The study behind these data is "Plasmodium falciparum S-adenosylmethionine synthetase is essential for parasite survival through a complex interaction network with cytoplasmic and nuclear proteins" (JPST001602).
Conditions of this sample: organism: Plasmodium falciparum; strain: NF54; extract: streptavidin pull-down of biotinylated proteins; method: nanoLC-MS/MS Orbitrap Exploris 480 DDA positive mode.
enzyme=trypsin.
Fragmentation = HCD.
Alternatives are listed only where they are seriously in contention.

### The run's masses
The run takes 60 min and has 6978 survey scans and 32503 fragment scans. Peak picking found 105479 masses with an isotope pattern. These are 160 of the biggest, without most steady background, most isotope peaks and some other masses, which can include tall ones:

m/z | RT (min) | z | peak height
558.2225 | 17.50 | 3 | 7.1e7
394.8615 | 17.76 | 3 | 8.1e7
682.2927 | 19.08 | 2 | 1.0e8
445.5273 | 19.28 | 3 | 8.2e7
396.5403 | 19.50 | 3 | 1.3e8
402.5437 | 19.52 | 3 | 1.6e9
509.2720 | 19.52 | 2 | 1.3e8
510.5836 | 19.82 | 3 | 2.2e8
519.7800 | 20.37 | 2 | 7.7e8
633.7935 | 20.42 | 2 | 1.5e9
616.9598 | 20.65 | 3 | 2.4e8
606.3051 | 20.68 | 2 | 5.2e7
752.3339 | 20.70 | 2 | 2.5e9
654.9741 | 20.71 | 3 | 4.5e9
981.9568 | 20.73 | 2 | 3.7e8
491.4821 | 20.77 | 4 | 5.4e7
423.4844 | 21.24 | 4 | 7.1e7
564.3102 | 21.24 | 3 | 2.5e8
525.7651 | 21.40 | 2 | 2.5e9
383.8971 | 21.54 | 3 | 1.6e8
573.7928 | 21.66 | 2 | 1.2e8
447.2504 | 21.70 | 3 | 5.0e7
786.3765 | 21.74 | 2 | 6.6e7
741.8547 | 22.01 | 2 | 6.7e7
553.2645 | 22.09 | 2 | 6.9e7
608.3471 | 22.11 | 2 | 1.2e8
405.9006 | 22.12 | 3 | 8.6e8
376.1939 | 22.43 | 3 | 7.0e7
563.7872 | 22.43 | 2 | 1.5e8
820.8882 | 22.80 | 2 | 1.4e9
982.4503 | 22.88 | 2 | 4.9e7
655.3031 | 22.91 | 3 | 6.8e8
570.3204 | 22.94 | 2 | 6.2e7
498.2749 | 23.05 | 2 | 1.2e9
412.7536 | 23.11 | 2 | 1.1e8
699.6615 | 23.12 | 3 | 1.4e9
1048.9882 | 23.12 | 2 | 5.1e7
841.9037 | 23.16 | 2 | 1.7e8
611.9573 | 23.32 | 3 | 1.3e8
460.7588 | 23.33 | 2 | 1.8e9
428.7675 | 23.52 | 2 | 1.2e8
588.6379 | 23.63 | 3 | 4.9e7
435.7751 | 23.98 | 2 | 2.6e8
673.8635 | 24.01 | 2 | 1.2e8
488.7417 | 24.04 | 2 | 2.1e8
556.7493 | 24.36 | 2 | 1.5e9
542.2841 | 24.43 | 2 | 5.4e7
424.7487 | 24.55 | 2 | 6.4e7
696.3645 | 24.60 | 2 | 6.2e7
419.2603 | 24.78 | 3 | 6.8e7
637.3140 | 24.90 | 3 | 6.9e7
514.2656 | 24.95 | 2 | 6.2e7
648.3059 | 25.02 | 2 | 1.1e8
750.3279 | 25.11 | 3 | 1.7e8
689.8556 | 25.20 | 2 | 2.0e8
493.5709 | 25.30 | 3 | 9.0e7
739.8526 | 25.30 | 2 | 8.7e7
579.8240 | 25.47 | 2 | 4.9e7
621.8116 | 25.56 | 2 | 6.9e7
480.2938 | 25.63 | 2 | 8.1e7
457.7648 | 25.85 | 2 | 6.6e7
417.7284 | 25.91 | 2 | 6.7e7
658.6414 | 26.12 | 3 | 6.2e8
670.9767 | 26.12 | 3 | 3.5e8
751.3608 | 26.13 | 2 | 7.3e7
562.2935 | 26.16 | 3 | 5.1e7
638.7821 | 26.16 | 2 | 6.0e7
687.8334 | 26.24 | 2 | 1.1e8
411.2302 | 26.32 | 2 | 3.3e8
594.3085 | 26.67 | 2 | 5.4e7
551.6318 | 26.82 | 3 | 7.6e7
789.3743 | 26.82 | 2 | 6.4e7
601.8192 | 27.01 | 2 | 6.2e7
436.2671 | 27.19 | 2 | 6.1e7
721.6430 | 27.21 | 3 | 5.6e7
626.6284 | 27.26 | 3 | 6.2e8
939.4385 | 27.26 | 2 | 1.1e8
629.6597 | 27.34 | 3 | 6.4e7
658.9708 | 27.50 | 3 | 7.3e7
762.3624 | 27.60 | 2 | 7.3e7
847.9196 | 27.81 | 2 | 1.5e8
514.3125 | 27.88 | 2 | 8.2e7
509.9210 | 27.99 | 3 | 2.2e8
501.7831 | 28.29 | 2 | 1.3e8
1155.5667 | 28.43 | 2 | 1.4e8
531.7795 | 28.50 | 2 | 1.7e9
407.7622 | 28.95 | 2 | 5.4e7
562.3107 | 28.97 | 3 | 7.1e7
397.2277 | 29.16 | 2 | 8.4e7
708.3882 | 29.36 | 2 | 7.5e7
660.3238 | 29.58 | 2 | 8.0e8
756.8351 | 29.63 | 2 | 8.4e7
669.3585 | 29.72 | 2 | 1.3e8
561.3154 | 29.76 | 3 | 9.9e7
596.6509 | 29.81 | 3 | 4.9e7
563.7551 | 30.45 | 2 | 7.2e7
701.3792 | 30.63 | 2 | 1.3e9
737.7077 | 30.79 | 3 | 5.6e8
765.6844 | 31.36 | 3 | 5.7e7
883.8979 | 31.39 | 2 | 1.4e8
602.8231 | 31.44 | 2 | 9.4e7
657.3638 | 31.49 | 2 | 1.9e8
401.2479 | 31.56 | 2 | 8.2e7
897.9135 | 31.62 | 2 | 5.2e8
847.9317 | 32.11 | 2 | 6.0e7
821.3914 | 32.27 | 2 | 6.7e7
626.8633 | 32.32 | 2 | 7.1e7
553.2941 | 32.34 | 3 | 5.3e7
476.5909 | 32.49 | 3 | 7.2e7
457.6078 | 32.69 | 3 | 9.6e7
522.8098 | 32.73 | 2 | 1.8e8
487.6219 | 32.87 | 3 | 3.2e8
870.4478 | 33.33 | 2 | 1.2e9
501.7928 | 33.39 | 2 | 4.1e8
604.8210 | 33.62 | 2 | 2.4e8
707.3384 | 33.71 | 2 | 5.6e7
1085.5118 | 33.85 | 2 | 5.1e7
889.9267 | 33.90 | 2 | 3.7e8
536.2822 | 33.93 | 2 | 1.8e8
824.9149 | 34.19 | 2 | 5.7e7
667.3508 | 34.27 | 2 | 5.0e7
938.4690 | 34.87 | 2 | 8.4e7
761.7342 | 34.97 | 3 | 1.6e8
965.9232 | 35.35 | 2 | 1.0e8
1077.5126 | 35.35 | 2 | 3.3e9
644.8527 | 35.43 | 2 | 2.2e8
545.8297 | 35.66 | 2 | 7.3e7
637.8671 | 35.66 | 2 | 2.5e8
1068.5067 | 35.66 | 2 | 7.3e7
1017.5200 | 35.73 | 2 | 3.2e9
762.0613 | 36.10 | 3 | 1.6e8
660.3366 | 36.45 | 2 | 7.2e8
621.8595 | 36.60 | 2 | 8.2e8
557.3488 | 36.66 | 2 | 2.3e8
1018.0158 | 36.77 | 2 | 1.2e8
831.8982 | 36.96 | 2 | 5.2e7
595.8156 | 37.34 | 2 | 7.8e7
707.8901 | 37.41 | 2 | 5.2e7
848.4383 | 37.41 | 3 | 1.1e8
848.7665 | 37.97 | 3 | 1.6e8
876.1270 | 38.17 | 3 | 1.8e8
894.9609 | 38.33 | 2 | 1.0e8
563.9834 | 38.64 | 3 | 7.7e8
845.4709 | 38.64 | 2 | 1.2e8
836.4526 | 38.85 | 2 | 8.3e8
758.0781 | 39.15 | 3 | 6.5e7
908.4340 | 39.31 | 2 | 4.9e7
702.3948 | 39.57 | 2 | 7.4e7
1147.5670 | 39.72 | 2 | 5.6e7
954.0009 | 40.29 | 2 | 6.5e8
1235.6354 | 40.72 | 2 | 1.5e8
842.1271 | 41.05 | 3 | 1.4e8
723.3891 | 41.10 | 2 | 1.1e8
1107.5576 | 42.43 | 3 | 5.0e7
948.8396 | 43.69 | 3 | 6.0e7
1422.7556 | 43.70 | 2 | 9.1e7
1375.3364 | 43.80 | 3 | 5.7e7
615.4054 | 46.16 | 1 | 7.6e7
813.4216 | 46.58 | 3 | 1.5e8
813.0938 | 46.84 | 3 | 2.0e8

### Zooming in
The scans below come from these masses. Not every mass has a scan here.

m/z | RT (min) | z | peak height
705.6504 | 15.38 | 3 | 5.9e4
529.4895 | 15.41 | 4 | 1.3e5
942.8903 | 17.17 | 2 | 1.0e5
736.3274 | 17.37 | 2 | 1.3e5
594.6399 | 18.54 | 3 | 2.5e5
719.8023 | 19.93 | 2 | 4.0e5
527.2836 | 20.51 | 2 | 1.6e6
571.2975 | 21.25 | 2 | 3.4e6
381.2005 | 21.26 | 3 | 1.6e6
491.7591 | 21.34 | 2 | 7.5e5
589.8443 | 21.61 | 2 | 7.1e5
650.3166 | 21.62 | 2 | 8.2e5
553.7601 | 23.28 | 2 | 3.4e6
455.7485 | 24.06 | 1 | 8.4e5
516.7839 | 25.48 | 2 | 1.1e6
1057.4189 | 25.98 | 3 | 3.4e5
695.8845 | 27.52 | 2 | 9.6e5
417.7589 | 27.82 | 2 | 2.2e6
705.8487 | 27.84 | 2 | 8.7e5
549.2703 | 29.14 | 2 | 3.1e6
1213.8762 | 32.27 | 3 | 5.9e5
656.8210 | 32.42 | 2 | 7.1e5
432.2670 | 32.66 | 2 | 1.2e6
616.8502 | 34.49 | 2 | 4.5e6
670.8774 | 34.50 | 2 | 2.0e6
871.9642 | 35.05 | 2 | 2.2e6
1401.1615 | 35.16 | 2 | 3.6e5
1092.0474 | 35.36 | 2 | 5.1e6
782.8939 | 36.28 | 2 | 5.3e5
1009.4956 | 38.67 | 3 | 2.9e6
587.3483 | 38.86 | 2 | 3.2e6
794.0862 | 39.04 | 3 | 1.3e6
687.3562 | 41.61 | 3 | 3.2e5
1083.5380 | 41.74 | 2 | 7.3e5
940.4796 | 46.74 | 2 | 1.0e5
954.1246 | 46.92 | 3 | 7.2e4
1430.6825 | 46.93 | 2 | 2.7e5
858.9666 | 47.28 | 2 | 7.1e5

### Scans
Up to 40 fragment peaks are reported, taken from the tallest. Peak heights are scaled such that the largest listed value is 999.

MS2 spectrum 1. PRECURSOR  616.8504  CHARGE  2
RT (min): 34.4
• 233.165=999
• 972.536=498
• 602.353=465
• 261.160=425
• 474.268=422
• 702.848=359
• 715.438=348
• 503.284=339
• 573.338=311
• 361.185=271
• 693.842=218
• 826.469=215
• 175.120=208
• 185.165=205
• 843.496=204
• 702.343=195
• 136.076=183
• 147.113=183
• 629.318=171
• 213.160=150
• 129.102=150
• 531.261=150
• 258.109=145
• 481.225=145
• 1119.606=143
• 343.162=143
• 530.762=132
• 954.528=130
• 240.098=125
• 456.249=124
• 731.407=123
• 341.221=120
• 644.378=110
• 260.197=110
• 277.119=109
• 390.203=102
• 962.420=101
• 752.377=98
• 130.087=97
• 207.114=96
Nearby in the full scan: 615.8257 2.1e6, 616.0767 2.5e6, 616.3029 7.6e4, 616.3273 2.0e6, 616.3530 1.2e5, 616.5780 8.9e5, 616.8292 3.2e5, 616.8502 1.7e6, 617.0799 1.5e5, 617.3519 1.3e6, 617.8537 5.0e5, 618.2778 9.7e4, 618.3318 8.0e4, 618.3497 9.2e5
Annotation:
a2 233.165
y8 972.536
y5 602.353
b2 261.160
y6 715.438
y4 503.284
y7-17 826.469
y7 843.496
y1 147.113
y1-18 129.102
int(EQ) 258.109
y9 1119.606
int(VDQ) 343.162
y8-18 954.528
int(EQ-18) 240.098
int(QIVD) 456.249
int(QIV) 341.221
y2 260.197
int(FE) 277.119
b3 390.203
y1-17 130.087
Rank 1: LFEQIVDQIK (prob. 99%)
Apparently also in the isolation window: VLETHEDHVITEVLNSAVIGER [z=4] - y1 175.120, b2 213.160, y3 361.185, y4 474.268, y5 573.338, y6 644.378, y7 731.407

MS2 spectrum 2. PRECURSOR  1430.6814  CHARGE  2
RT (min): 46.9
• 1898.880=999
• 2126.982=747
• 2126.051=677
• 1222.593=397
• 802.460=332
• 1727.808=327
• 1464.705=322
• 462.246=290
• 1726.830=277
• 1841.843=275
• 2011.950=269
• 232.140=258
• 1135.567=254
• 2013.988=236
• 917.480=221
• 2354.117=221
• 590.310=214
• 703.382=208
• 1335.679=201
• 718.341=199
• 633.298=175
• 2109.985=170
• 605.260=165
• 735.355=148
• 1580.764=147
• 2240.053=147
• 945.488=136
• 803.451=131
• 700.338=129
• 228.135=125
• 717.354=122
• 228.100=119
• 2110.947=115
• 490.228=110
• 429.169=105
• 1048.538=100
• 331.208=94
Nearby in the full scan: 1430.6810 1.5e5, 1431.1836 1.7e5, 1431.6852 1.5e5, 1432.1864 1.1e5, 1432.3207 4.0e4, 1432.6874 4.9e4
Annotation:
y17 1898.880
y11 1222.593
y7 802.460
y13 1464.705
y4 462.246
y15 1726.830
y16 1841.843
y18 2011.950
y2 232.140
y10 1135.567
y8 917.480
y5 590.310
y6 703.382
y12 1335.679
b7-17 718.341
b6-17 605.260
b7 735.355
int(NI) 228.135
b7-18 717.354
b3-18 228.100
b5-18 490.228
y9 1048.538
y3 331.208
Rank 1: GTSVYNINIGDFDELSSMDVLQMVGR (prob. 99%)

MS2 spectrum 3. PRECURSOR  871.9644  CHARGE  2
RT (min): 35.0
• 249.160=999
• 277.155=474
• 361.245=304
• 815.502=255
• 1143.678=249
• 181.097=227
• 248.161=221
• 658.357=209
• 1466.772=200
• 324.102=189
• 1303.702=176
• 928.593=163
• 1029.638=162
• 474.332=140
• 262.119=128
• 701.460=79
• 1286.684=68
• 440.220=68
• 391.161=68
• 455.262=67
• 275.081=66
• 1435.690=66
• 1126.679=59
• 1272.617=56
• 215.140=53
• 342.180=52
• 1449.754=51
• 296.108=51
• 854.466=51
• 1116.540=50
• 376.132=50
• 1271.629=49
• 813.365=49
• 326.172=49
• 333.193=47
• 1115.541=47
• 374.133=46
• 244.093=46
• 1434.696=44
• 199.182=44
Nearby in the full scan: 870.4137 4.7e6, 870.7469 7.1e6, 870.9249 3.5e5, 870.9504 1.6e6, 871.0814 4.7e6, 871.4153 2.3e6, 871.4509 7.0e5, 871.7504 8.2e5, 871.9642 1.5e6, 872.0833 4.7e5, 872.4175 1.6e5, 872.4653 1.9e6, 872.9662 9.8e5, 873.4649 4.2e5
Annotation:
a2 249.160
b2 277.155
y3 361.245
y7 815.502
y10 1143.678
y2 248.161
y12 1466.772
int(YC(cam)) 324.102
y11 1303.702
y8 928.593
y9 1029.638
y4 474.332
y6 701.460
y11-17 1286.684
b3 440.220
int(INNL) 455.262
int(C(cam)N) 275.081
int(TI) 215.140
int(INN) 342.180
y12-17 1449.754
int(YC(cam)-28) 296.108
int(C(cam)NT) 376.132
Rank 1: YIYC(cam)NTINNLILTK (prob. 99%)

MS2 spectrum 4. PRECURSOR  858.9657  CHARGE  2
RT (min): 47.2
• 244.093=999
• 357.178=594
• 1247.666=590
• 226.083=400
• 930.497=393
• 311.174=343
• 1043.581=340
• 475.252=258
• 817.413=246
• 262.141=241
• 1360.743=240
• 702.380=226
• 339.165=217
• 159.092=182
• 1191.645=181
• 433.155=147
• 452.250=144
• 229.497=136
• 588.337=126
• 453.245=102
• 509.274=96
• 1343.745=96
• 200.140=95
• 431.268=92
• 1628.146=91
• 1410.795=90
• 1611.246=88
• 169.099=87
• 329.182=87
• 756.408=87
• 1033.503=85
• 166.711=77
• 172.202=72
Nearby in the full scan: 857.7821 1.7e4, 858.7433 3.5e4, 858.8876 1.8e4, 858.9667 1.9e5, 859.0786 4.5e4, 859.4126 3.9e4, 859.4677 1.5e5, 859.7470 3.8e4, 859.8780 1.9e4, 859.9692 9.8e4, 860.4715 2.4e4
Annotation:
b2 244.093
b3 357.178
y11 1247.666
b2-18 226.083
y8 930.497
y9 1043.581
y4 475.252
y7 817.413
y2 262.141
y12 1360.743
y6 702.380
b3-18 339.165
b4-18 452.250
y5 588.337
b5-18 509.274
int(ILGF) 431.268
a3 329.182
Rank 1: ENILGFLIDNINVDK (prob. 99%)

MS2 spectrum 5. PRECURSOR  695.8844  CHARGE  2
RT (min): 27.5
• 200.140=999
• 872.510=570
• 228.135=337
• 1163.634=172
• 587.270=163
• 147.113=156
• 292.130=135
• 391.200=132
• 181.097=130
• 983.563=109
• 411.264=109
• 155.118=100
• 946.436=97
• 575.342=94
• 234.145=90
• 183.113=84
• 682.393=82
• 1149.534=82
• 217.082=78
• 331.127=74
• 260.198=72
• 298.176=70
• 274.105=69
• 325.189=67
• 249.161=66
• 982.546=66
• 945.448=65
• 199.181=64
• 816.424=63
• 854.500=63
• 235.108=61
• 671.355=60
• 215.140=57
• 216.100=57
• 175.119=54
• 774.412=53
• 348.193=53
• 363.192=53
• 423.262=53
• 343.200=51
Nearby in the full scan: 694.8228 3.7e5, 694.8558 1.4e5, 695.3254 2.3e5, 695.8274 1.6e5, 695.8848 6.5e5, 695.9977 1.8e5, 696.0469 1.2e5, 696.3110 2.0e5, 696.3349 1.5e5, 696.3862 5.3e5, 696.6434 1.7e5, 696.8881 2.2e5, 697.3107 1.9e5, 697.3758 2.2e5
Annotation:
a2 200.140
y8 872.510
b2 228.135
y10 1163.634
y1 147.113
int(YQ) 292.130
b3 391.200
int(PTVI) 411.264
y5 575.342
y2 234.145
int(ES) 217.082
int(PTV) 298.176
b7 816.424
y8-18 854.500
y3 363.192
Rank 1: NIYQPTVIVESK (prob. 99%)

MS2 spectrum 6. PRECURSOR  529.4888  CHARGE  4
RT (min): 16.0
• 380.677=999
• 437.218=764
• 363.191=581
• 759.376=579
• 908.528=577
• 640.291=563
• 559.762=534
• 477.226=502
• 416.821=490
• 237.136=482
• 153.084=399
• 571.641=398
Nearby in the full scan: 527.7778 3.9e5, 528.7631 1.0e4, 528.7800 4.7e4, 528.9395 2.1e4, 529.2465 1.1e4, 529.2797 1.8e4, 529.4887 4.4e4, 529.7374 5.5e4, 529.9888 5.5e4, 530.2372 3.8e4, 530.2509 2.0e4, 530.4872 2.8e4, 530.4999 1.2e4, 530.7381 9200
Annotation:
b7^2 380.677
b8^2 437.218
y3 363.191
y5 640.291
b10^2 559.762
y4 477.226
b2 237.136
Rank 1: VHNNSAHIMNNENYNTDK (prob. 90%)

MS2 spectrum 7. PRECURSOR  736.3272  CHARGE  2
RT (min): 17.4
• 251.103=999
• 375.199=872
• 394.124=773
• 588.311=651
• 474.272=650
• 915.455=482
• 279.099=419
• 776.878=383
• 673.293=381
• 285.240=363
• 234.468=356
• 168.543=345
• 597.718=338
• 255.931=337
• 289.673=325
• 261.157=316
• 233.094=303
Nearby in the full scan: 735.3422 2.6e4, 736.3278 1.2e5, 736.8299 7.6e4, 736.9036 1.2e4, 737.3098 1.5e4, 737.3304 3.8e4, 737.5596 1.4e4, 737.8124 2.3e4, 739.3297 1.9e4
Annotation:
a2 251.103
y3 375.199
b3 394.124
y5 588.311
y4 474.272
y8 915.455
b2 279.099
y2 261.157
Rank 1: YDDYNNVNVNNK (prob. 99%)

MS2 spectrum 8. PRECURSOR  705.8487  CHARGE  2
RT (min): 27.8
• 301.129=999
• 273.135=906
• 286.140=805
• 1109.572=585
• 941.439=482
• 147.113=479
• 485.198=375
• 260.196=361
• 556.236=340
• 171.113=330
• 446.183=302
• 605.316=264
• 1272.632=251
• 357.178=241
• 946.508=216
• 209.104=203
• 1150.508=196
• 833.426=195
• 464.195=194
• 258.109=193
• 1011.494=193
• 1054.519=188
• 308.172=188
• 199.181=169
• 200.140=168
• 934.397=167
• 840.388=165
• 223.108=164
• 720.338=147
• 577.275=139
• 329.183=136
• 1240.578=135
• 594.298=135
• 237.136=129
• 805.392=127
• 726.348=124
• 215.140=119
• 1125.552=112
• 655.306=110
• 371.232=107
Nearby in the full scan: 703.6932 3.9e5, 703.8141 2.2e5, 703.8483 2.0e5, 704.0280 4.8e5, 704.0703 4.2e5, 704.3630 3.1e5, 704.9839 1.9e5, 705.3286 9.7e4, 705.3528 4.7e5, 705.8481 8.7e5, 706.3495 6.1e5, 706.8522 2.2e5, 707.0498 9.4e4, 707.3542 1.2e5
Annotation:
b3 286.140
y9 941.439
y4 485.198
y5 556.236
b2 171.113
b4 357.178
int(ADA) 258.109
y10 1054.519
int(VAH) 308.172
y8 840.388
a4 329.183
y12 1240.578
y7 726.348
y11 1125.552
y6 655.306
Rank 1: VADALTNAVAHVDD (prob. 99%)

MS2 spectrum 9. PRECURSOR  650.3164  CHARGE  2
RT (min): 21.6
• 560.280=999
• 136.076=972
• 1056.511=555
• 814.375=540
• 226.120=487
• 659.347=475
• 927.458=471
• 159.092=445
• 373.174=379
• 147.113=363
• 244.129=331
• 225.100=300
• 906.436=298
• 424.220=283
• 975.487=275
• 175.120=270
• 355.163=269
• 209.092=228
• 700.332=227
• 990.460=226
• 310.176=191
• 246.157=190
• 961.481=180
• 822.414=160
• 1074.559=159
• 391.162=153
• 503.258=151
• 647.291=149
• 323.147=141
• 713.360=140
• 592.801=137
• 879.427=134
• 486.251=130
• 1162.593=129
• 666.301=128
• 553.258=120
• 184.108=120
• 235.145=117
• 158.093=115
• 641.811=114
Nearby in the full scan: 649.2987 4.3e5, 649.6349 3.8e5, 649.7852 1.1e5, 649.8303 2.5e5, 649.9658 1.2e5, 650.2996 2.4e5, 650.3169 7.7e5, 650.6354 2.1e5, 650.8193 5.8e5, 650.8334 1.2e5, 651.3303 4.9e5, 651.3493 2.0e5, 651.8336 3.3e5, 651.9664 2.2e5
Annotation:
imm. Y 136.076
y8 1056.511
y6 814.375
b2-18 226.120
y7 927.458
b3 373.174
y1 147.113
b2 244.129
y3 424.220
b3-18 355.163
y5 700.332
b8 990.460
y2 310.176
int(NFE) 391.162
y9^2 592.801
b4 486.251
y4 553.258
Rank 1: DKEINFENYK (prob. 99%)

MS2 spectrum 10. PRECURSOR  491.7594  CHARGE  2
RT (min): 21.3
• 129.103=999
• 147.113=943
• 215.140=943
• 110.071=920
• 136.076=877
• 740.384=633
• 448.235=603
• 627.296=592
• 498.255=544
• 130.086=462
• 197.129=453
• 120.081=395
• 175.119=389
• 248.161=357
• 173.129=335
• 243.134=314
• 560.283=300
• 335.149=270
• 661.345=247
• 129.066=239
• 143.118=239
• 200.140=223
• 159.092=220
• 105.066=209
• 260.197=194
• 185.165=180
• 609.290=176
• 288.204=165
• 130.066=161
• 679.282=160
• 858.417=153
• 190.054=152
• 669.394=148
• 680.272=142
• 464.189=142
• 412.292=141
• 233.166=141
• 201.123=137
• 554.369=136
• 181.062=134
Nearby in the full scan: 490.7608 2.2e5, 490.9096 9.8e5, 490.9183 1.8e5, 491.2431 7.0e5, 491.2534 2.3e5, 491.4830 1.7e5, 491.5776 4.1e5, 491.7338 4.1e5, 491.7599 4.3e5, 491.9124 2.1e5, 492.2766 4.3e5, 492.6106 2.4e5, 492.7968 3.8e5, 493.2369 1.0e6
Annotation:
y1-18 129.103
y1 147.113
a2 215.140
imm. Y 136.076
y6 740.384
y5 627.296
y4 498.255
y1-17 130.086
y2 248.161
b2 243.134
y5-18 609.290
Rank 1: EILESYTK (prob. 99%)

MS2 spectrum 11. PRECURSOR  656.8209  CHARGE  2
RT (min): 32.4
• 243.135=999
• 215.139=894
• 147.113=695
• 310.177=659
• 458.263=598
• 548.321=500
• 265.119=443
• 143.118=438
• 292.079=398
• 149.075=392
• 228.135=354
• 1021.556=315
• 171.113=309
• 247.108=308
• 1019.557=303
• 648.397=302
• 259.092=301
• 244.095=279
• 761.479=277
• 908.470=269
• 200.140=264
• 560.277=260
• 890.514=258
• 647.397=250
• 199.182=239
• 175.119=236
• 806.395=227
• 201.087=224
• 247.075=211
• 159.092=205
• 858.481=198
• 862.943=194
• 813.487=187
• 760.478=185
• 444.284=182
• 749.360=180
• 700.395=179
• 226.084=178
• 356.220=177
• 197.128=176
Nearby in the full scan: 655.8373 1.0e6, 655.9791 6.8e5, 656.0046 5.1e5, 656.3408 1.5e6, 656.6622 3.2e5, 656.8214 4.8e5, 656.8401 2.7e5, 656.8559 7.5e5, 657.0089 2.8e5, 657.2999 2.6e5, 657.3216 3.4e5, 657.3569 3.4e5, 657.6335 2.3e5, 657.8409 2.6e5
Annotation:
y1 147.113
b2 292.079
y8 1021.556
y7 908.470
Rank 1: MC(cam)INYLLEEK (prob. 90%)

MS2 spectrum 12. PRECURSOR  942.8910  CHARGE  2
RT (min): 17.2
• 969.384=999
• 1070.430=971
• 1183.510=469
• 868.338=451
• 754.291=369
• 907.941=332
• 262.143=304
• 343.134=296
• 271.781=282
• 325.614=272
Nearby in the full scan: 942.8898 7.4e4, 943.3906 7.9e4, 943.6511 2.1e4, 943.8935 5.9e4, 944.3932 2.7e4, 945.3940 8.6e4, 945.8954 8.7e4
Annotation:
y8 969.384
y9 1070.430
y10 1183.510
y7 868.338
y6 754.291
y2 262.143
Rank 1: ETNNNELTTNSNMC(cam)DK (prob. 90%)

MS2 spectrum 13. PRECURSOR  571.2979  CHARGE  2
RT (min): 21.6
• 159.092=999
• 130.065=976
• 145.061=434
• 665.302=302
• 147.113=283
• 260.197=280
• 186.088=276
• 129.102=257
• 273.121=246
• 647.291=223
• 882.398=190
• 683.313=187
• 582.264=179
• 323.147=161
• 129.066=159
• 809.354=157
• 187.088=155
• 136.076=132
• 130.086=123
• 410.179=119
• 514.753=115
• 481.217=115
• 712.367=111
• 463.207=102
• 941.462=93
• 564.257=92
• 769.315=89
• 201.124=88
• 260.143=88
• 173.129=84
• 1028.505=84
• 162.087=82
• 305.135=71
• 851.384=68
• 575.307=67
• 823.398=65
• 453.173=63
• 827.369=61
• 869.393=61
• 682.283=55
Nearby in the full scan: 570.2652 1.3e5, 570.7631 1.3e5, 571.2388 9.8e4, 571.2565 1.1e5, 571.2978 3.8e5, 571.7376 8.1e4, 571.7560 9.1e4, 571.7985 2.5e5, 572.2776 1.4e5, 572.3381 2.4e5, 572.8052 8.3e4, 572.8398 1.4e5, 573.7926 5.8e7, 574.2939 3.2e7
Annotation:
y1 147.113
y2 260.197
y1-18 129.102
b8 882.398
y1-17 130.086
y9^2 514.753
y6 712.367
y8 941.462
b2 201.124
a2 173.129
y9 1028.505
y5 575.307
y7-17 823.398
int(HAED) 453.173
Rank 1: ISTQHAEDIK (prob. 99%)

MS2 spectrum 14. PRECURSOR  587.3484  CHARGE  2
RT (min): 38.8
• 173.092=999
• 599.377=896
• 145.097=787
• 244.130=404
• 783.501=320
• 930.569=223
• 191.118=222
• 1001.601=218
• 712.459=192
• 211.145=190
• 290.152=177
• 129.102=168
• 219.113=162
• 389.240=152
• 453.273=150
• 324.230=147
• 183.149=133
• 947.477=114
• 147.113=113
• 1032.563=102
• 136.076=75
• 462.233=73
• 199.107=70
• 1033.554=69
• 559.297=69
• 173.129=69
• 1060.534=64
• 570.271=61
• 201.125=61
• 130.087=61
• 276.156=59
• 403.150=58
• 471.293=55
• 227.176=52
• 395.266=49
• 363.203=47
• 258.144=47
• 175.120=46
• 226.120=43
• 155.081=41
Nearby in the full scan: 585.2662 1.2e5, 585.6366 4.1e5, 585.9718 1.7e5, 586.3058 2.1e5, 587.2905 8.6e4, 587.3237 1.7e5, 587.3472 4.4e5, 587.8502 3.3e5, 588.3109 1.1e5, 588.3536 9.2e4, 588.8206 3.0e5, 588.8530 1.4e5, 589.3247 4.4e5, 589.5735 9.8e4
Annotation:
b2 173.092
y5 599.377
a2 145.097
b3 244.130
y7 783.501
y8 930.569
int(AF-28) 191.118
y9 1001.601
y6 712.459
int(IP) 211.145
int(AAF) 290.152
y1-18 129.102
int(AF) 219.113
y3 389.240
int(PLLE) 453.273
int(IPL) 324.230
int(IP-28) 183.149
y1 147.113
b5 462.233
y1-17 130.087
y2 276.156
int(LL) 227.176
int(AIPL) 395.266
y2-18 258.144
b3-18 226.120
b2-18 155.081
Rank 1: TAAFAIPLLEK (prob. 99%)

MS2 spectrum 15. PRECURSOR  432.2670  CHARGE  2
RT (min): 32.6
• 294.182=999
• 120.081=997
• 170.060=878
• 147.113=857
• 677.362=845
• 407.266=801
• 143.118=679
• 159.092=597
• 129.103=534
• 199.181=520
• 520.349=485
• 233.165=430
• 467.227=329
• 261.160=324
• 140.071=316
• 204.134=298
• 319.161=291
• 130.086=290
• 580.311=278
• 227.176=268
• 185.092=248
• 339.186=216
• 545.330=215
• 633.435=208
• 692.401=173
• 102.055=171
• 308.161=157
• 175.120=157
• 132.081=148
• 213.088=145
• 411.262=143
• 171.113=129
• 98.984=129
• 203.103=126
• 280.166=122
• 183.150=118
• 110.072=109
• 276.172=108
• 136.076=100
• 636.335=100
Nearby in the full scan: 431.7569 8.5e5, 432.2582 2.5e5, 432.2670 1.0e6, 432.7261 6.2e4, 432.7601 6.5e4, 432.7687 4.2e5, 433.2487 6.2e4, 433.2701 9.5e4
Annotation:
y2 294.182
imm. F 120.081
y1 147.113
y3 407.266
y1-18 129.103
y4 520.349
y1-17 130.086
y5 633.435
a1 102.055
b2-18 213.088
a2 203.103
y2-18 276.172
Rank 1: ETLIIFK (prob. 99%)

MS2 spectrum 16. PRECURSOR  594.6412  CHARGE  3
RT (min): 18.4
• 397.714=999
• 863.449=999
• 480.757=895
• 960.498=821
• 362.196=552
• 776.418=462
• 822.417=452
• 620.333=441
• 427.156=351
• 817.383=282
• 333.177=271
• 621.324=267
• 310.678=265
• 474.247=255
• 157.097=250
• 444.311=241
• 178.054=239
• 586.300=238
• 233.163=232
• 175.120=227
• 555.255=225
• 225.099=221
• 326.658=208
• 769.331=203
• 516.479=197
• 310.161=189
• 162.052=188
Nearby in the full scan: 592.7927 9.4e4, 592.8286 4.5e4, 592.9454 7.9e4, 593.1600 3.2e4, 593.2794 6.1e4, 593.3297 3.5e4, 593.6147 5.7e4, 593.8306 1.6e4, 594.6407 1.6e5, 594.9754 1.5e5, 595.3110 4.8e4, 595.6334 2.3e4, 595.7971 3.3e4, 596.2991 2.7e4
Annotation:
y9 863.449
y10^2 480.757
y10 960.498
y8 776.418
b8 822.417
y6 620.333
b4 427.156
y3 333.177
int(GV) 157.097
b5 555.255
int(SH) 225.099
b6^2 326.658
Rank 1: SSHDKPVAPSGVSSLGEK (prob. 90%)

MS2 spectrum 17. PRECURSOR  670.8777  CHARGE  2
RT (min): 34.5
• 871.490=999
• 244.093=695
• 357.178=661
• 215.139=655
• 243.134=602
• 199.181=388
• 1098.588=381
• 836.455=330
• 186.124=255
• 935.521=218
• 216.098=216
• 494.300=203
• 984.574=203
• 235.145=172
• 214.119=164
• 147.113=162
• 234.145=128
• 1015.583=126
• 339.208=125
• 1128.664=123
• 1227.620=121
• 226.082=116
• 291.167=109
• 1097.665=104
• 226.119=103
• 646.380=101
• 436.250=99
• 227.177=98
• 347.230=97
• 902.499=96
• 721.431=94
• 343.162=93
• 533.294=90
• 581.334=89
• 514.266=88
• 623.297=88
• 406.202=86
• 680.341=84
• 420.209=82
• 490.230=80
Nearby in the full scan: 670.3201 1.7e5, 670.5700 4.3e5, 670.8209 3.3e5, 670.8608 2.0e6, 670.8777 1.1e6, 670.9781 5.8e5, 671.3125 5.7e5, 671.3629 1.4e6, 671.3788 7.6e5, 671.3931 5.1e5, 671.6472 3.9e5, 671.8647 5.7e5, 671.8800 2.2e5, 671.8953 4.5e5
Annotation:
y8 871.490
b2 244.093
b3 357.178
int(LL-28) 199.181
y2-18 186.124
a2 216.098
y9 984.574
y1 147.113
b2-18 226.082
y3 291.167
y10 1097.665
int(PQ) 226.119
y6 646.380
y8^2 436.250
int(LL) 227.177
y5 533.294
int(PQILE) 581.334
y4 420.209
Rank 1: NELLPQILESGK (prob. 99%)
Apparently also in the isolation window: IEYVDNIFLSK [z=2] - y2 234.145, b2 243.134, y3 347.230, y4 494.300, y7 836.455, y8 935.521, y9 1098.588, y10 1227.620

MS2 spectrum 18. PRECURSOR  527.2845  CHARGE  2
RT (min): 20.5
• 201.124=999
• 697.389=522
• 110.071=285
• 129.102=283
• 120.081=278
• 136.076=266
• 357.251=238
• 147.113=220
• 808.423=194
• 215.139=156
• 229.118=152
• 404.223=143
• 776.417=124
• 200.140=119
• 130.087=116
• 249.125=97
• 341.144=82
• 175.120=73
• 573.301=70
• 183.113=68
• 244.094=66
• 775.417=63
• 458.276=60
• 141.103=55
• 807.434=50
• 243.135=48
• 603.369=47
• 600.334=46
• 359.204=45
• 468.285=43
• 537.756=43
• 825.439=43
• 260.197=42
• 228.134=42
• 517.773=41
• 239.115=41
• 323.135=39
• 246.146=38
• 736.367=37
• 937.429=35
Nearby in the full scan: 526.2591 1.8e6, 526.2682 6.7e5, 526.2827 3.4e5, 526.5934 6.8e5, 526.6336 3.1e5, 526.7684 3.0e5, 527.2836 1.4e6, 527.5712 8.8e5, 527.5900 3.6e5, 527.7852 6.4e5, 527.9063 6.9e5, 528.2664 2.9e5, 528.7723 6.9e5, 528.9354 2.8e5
Annotation:
a2 201.124
y6 697.389
y1-18 129.102
y3 357.251
y1 147.113
y7-17 808.423
b2 229.118
y7-18^2 404.223
y1-17 130.087
int(PNE) 341.144
int(NE) 244.094
y7-18 807.434
y5 600.334
y4-18 468.285
y7 825.439
y2 260.197
int(PNE-18) 323.135
Rank 1: DIQPNEPLK (prob. 99%)

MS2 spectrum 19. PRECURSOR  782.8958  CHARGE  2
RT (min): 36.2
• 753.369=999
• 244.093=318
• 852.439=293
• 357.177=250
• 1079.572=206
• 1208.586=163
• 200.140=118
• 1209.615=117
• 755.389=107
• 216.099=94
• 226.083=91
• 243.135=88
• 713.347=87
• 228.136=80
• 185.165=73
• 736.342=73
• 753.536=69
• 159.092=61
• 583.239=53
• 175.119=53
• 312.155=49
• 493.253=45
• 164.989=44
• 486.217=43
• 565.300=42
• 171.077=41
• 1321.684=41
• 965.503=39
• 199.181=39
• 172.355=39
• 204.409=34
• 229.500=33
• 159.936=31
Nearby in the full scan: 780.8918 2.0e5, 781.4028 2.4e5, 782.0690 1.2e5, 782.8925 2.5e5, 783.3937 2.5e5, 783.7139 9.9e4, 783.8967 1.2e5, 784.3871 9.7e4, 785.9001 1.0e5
Annotation:
y6 753.369
b2 244.093
y7 852.439
b3 357.177
y9 1079.572
int(NL-28) 200.140
a2 216.099
b2-18 226.083
int(EL) 243.135
b6 713.347
int(NL) 228.136
y6-17 736.342
b5-17 583.239
y1 175.119
y4 493.253
b4 486.217
y11 1321.684
Rank 1: NELENLVPYFNGR (prob. 99%)

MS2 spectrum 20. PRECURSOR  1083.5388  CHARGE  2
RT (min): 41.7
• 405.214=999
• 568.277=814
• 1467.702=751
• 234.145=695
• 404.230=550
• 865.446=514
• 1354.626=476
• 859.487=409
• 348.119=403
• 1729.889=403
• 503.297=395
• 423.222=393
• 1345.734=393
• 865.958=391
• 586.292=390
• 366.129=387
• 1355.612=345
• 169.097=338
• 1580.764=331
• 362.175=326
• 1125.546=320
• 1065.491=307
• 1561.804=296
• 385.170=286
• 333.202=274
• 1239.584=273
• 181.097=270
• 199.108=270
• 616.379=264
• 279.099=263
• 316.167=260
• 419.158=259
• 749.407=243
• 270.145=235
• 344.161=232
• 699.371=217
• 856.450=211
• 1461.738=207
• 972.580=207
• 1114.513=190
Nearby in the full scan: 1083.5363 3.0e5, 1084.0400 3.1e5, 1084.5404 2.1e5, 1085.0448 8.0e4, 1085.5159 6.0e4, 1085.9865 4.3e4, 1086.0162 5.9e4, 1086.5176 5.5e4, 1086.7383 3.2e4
Annotation:
b4-18 405.214
b5-18 568.277
y14 1467.702
y2 234.145
y13 1354.626
b4 423.222
b5 586.292
y15 1580.764
y11 1125.546
y12 1239.584
y7 749.407
b6 699.371
Rank 1: (pyro)-QIPTYILDNGGFDSSEIVSK (prob. 90%)

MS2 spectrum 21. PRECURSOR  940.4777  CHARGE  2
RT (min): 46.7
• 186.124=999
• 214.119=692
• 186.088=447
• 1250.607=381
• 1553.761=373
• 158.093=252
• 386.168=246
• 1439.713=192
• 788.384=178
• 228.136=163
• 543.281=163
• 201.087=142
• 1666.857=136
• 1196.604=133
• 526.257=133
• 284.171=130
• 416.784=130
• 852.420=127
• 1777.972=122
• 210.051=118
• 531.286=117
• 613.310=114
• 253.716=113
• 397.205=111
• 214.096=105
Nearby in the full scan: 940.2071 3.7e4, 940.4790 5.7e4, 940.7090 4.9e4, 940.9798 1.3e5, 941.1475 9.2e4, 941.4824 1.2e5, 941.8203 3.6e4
Annotation:
a2 186.124
b2 214.119
y10 1250.607
y13 1553.761
y6 788.384
y14 1666.857
y4 526.257
b5 531.286
y3 397.205
Rank 1: NVIGFVSVFEYVESYK (prob. 90%)

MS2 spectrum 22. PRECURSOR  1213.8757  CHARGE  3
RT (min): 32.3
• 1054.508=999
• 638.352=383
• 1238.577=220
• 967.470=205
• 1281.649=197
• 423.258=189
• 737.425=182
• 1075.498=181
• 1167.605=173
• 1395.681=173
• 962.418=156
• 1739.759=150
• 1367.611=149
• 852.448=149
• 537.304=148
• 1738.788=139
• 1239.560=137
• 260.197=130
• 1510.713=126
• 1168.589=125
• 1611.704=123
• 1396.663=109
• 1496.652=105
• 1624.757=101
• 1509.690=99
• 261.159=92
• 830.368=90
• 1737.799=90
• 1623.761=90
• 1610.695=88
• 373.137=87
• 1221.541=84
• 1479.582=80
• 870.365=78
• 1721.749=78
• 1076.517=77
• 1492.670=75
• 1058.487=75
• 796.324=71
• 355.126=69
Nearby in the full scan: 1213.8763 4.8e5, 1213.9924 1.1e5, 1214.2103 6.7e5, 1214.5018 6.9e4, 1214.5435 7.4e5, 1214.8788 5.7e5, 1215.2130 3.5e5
Annotation:
y9 1054.508
y5 638.352
b10 1238.577
y8 967.470
y11 1281.649
y3 423.258
y6 737.425
b9 1075.498
y10 1167.605
y12 1395.681
b8 962.418
b14 1739.759
b11 1367.611
y7 852.448
y4 537.304
y15 isotope 1738.788
y2 260.197
b13 isotope 1611.704
b12 1496.652
y14 isotope 1624.757
y13 1509.690
b2 261.159
b7-17 830.368
y15 1737.799
y14 1623.761
b13 1610.695
int(EEN) 373.137
b10-17 1221.541
b14^2 870.365
b14-18 1721.749
y13-17 1492.670
b9-17 1058.487
int(EEN-18) 355.126
Rank 1: FLDDNKNDLYEENEYNNNNNISDDVTNYIK (prob. 99%)

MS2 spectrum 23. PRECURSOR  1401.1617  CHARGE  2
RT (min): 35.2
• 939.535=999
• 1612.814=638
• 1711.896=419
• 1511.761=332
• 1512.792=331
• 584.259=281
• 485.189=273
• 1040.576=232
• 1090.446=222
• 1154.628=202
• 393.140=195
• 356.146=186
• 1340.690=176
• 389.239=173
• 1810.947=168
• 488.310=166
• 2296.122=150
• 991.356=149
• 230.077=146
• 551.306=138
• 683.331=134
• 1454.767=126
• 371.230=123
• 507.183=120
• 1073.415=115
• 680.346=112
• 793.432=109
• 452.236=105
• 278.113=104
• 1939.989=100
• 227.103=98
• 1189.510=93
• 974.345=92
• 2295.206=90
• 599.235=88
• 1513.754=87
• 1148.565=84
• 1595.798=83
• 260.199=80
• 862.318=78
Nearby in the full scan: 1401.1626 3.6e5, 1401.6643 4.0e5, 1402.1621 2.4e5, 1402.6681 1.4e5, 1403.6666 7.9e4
Annotation:
y6 939.535
y12 1612.814
y13 1711.896
y11 1511.761
int(PEEEV) 584.259
int(PEEE) 485.189
y7 1040.576
b9 1090.446
y8 1154.628
b3 393.140
int(PEE) 356.146
y9 1340.690
y3 389.239
y14 1810.947
y4 488.310
b8 991.356
b2 230.077
y10 1454.767
y3-18 371.230
b4 507.183
b9-17 1073.415
int(PK(bio)VE) 680.346
int(PK(bio)VEL) 793.432
int(PK(bio)) 452.236
int(YN) 278.113
y15 1939.989
int(PE) 227.103
b10 1189.510
b8-17 974.345
y12-17 1595.798
y2 260.199
b7 862.318
Rank 1: NDYNPEEEVVTGNWNTPK(bio)VELK (prob. 90%)

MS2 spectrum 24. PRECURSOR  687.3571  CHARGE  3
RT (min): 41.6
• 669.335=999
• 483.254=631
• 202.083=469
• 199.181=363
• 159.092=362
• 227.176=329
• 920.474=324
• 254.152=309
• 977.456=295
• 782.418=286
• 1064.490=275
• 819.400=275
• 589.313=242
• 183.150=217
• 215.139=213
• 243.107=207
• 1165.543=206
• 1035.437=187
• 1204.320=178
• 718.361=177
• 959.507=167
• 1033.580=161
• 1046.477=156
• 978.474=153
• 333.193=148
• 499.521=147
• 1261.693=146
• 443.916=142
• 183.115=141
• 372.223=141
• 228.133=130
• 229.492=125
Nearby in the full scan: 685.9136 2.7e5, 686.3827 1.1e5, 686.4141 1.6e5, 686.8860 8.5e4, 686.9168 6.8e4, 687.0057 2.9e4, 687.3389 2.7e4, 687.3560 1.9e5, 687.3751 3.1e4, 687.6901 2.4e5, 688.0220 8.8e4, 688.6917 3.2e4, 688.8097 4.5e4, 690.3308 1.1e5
Annotation: none
Rank 1: no confident match

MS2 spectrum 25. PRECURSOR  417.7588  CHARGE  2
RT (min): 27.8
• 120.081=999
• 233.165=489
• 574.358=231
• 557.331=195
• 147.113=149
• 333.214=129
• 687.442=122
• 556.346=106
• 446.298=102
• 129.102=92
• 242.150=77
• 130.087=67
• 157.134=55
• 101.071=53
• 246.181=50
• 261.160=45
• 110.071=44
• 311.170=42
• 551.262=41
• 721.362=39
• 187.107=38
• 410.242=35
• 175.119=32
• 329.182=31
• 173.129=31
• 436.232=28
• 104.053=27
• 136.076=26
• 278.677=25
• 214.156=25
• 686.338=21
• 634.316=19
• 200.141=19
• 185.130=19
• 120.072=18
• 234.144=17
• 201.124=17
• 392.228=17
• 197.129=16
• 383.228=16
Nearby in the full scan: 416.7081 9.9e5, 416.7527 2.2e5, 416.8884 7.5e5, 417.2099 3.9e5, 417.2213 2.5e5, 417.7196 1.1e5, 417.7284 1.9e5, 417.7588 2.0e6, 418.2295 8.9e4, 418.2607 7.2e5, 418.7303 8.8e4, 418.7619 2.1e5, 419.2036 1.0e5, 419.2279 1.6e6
Annotation:
imm. F 120.081
a2 233.165
y5 574.358
y5-17 557.331
y1 147.113
y3 333.214
y6 687.442
y5-18 556.346
y4 446.298
y1-18 129.102
int(IQ) 242.150
y1-17 130.087
imm. Q 101.071
y2 246.181
b2 261.160
int(QLS-18) 311.170
int(SV) 187.107
int(QLS) 329.182
int(LS-28) 173.129
y5-18^2 278.677
int(IQ-28) 214.156
int(LS) 201.124
Rank 1: FIQLSVK (prob. 99%)

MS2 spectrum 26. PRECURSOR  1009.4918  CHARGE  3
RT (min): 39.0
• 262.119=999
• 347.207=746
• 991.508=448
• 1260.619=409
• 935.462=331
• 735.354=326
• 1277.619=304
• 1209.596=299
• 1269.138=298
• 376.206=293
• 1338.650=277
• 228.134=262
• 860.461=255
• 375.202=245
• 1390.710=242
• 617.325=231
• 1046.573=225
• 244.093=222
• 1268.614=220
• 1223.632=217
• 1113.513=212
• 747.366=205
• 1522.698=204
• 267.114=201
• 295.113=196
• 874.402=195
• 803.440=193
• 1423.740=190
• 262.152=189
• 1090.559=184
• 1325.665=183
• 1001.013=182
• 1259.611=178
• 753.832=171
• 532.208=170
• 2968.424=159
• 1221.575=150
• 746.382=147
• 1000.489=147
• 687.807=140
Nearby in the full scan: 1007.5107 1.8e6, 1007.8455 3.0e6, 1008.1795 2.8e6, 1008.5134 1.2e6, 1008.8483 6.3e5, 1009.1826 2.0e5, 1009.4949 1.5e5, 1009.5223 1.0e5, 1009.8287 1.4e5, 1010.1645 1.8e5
Annotation: none
Rank 1: not identified

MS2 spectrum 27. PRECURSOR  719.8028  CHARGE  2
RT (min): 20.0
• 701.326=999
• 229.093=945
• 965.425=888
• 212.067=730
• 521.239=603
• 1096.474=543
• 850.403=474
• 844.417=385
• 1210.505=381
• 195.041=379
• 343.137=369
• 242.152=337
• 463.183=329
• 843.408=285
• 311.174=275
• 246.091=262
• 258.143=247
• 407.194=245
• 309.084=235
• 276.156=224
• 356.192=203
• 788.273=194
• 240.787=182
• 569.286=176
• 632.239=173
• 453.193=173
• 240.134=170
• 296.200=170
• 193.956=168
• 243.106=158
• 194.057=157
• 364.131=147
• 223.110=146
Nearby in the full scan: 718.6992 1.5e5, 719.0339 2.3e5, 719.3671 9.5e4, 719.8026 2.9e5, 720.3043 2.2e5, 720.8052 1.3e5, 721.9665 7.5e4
Annotation:
b2 229.093
y8 965.425
b2-17 212.067
y4 521.239
y9 1096.474
y7 850.403
y10 1210.505
b3 343.137
int(NM) 246.091
y2-18 258.143
y3 407.194
y2 276.156
Rank 1: NNNMDESINMEK (prob. 99%)

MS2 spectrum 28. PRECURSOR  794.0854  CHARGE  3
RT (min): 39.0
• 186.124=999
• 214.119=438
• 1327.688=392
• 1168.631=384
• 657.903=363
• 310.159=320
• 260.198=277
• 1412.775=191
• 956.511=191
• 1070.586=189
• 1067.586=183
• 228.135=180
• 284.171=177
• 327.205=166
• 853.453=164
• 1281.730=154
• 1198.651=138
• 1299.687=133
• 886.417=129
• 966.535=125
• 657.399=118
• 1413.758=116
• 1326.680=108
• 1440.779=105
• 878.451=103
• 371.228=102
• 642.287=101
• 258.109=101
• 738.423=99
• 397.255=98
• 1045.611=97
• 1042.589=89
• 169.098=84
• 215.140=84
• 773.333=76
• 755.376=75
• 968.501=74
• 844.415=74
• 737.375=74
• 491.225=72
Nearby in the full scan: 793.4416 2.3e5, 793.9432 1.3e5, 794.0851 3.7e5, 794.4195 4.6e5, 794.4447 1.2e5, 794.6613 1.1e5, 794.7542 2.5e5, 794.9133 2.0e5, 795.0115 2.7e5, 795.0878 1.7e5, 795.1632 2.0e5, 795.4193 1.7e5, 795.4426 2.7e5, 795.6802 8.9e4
Annotation: none
Rank 1: not identified

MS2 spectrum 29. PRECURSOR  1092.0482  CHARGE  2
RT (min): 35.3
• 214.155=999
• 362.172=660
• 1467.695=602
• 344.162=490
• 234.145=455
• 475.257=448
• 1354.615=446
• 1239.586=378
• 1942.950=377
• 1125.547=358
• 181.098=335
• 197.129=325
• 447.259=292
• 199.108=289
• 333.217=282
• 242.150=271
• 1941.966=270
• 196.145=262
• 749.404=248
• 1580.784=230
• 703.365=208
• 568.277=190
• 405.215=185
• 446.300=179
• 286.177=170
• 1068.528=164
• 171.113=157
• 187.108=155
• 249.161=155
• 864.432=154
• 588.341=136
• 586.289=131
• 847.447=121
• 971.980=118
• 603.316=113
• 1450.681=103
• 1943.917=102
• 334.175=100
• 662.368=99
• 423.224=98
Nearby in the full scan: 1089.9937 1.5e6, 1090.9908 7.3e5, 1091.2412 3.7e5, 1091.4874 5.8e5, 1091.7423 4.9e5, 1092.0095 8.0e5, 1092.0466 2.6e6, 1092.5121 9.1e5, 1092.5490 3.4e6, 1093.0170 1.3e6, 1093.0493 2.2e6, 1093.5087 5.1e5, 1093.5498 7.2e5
Compared with scan 20, this peptide measures about 17.02 Da heavier. Recurring here: that scan's y2, y7, y11, y12, y13, y14 and y15. Shifted by that mass: that scan's b5 to 603.316.
Annotation:
a2 214.155
int(PTY) 362.172
y14 1467.695
int(PTY-18) 344.162
y2 234.145
int(IPTY) 475.257
y13 1354.615
y12 1239.586
y11 1125.547
int(PT-18) 181.098
int(PT) 199.108
y3 333.217
b2 242.150
y18 1941.966
y7 749.404
y15 1580.784
int(PTYILD) 703.365
y4 446.300
y10 1068.528
int(PT-28) 171.113
int(VS) 187.108
y8 864.432
int(PTYIL) 588.341
b5-17 586.289
b5 603.316
y14-17 1450.681
y6 662.368
b4-17 423.224
Rank 1: QIPTYILDNGGFDSSEIVSK (prob. 99%)

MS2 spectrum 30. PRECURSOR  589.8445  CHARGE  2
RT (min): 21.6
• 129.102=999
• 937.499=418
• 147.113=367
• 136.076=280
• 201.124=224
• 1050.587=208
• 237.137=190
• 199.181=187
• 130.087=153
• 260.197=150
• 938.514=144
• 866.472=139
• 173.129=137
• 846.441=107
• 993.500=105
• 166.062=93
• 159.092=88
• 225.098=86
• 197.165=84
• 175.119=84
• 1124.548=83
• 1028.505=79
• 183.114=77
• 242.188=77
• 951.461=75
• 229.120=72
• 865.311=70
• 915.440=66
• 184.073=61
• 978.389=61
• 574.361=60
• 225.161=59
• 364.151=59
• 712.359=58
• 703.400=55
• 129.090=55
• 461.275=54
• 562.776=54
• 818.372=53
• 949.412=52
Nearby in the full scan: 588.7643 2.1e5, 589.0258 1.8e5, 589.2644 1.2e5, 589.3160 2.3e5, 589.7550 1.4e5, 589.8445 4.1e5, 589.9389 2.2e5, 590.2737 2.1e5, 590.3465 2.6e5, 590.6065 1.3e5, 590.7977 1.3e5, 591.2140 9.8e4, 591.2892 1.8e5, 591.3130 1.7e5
Annotation:
y1-18 129.102
y8 937.499
y1 147.113
imm. Y 136.076
y9 1050.587
y1-17 130.087
y7 866.472
b2 242.188
y5 574.361
b2-17 225.161
int(AYE) 364.151
y6 703.400
y4 461.275
Rank 1: KLAYEIQSVK (prob. 99%)

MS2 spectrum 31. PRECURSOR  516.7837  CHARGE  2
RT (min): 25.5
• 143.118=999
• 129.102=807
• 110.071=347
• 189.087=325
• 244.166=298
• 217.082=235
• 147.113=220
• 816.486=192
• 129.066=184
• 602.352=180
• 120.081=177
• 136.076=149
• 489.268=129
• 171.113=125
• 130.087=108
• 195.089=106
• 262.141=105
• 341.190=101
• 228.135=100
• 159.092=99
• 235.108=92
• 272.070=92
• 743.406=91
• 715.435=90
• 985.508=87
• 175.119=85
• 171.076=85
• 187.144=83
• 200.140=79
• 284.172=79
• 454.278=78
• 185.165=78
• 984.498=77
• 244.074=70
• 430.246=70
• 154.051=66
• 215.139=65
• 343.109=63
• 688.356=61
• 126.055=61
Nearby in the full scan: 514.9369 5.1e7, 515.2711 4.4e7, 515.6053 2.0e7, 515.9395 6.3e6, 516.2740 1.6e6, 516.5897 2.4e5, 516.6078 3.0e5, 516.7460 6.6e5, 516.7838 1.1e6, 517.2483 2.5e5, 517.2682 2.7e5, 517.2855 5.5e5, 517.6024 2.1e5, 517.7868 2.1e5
Annotation:
y1-18 129.102
a2 189.087
b2 217.082
y1 147.113
y7 816.486
y5 602.352
y4 489.268
y1-17 130.087
y2 262.141
y6 715.435
Rank 1: SETLINIDK (prob. 99%)

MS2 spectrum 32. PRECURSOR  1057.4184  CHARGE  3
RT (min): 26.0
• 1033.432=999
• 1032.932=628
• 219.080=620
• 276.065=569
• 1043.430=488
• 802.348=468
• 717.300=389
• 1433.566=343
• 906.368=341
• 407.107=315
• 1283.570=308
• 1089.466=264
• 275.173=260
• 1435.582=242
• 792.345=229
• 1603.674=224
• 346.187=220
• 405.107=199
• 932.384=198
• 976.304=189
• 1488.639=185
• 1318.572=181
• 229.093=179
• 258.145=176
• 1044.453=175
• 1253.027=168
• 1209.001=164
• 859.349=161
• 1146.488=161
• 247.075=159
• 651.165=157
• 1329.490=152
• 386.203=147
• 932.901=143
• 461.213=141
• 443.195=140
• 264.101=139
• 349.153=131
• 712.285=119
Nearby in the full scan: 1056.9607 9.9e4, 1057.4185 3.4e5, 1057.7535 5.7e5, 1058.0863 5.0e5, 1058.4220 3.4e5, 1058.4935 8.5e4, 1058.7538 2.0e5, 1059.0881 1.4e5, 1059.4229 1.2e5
Annotation:
y17^2 isotope 1033.432
y17^2 1032.932
a2 219.080
int(C(cam)D) 276.065
y8 1043.430
y13^2 802.348
y11^2 717.300
y11 1433.566
y7 906.368
b3 407.107
y18^2 1089.466
y2 275.173
y6 792.345
y13 1603.674
int(C(cam)DE) 405.107
y15^2 932.384
y10 1318.572
int(NN) 229.093
y2-17 258.145
y19^2 1146.488
b2 247.075
b5 651.165
y3-18 386.203
Rank 1: DMC(cam)DENNNISNMEGIDQFHNC(cam)NNEQK (prob. 99%)

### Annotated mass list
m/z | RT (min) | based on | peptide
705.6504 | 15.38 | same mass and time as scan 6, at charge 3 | VHNNSAHIMNNENYNTDK
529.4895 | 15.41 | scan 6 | VHNNSAHIMNNENYNTDK
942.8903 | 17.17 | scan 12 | ETNNNELTTNSNMC(cam)DK
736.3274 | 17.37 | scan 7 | YDDYNNVNVNNK
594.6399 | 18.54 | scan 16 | SSHDKPVAPSGVSSLGEK
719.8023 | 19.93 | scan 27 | NNNMDESINMEK
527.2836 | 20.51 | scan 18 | DIQPNEPLK
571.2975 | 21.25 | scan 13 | ISTQHAEDIK
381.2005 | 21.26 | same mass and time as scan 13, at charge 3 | ISTQHAEDIK
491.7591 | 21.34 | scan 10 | EILESYTK
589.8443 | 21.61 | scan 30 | KLAYEIQSVK
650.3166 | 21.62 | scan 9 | DKEINFENYK
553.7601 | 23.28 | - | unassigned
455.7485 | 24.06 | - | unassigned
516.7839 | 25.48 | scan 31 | SETLINIDK
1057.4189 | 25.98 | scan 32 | DMC(cam)DENNNISNMEGIDQFHNC(cam)NNEQK
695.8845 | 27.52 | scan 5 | NIYQPTVIVESK
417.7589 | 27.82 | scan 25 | FIQLSVK
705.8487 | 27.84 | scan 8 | VADALTNAVAHVDD
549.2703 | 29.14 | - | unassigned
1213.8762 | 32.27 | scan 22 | FLDDNKNDLYEENEYNNNNNISDDVTNYIK
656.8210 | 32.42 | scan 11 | MC(cam)INYLLEEK
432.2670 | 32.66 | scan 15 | ETLIIFK
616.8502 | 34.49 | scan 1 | LFEQIVDQIK
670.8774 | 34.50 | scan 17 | NELLPQILESGK
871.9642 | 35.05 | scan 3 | YIYC(cam)NTINNLILTK
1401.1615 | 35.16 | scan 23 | NDYNPEEEVVTGNWNTPK(bio)VELK
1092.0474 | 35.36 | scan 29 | QIPTYILDNGGFDSSEIVSK
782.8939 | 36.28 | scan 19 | NELENLVPYFNGR
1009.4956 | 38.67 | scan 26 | unassigned
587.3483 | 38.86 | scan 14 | TAAFAIPLLEK
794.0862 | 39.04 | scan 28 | unassigned
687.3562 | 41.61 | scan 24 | unassigned
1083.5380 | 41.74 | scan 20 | (pyro)-QIPTYILDNGGFDSSEIVSK
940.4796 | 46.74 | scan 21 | NVIGFVSVFEYVESYK
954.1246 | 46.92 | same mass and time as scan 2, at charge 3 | GTSVYNINIGDFDELSSMDVLQMVGR
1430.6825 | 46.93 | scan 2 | GTSVYNINIGDFDELSSMDVLQMVGR
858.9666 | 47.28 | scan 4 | ENILGFLIDNINVDK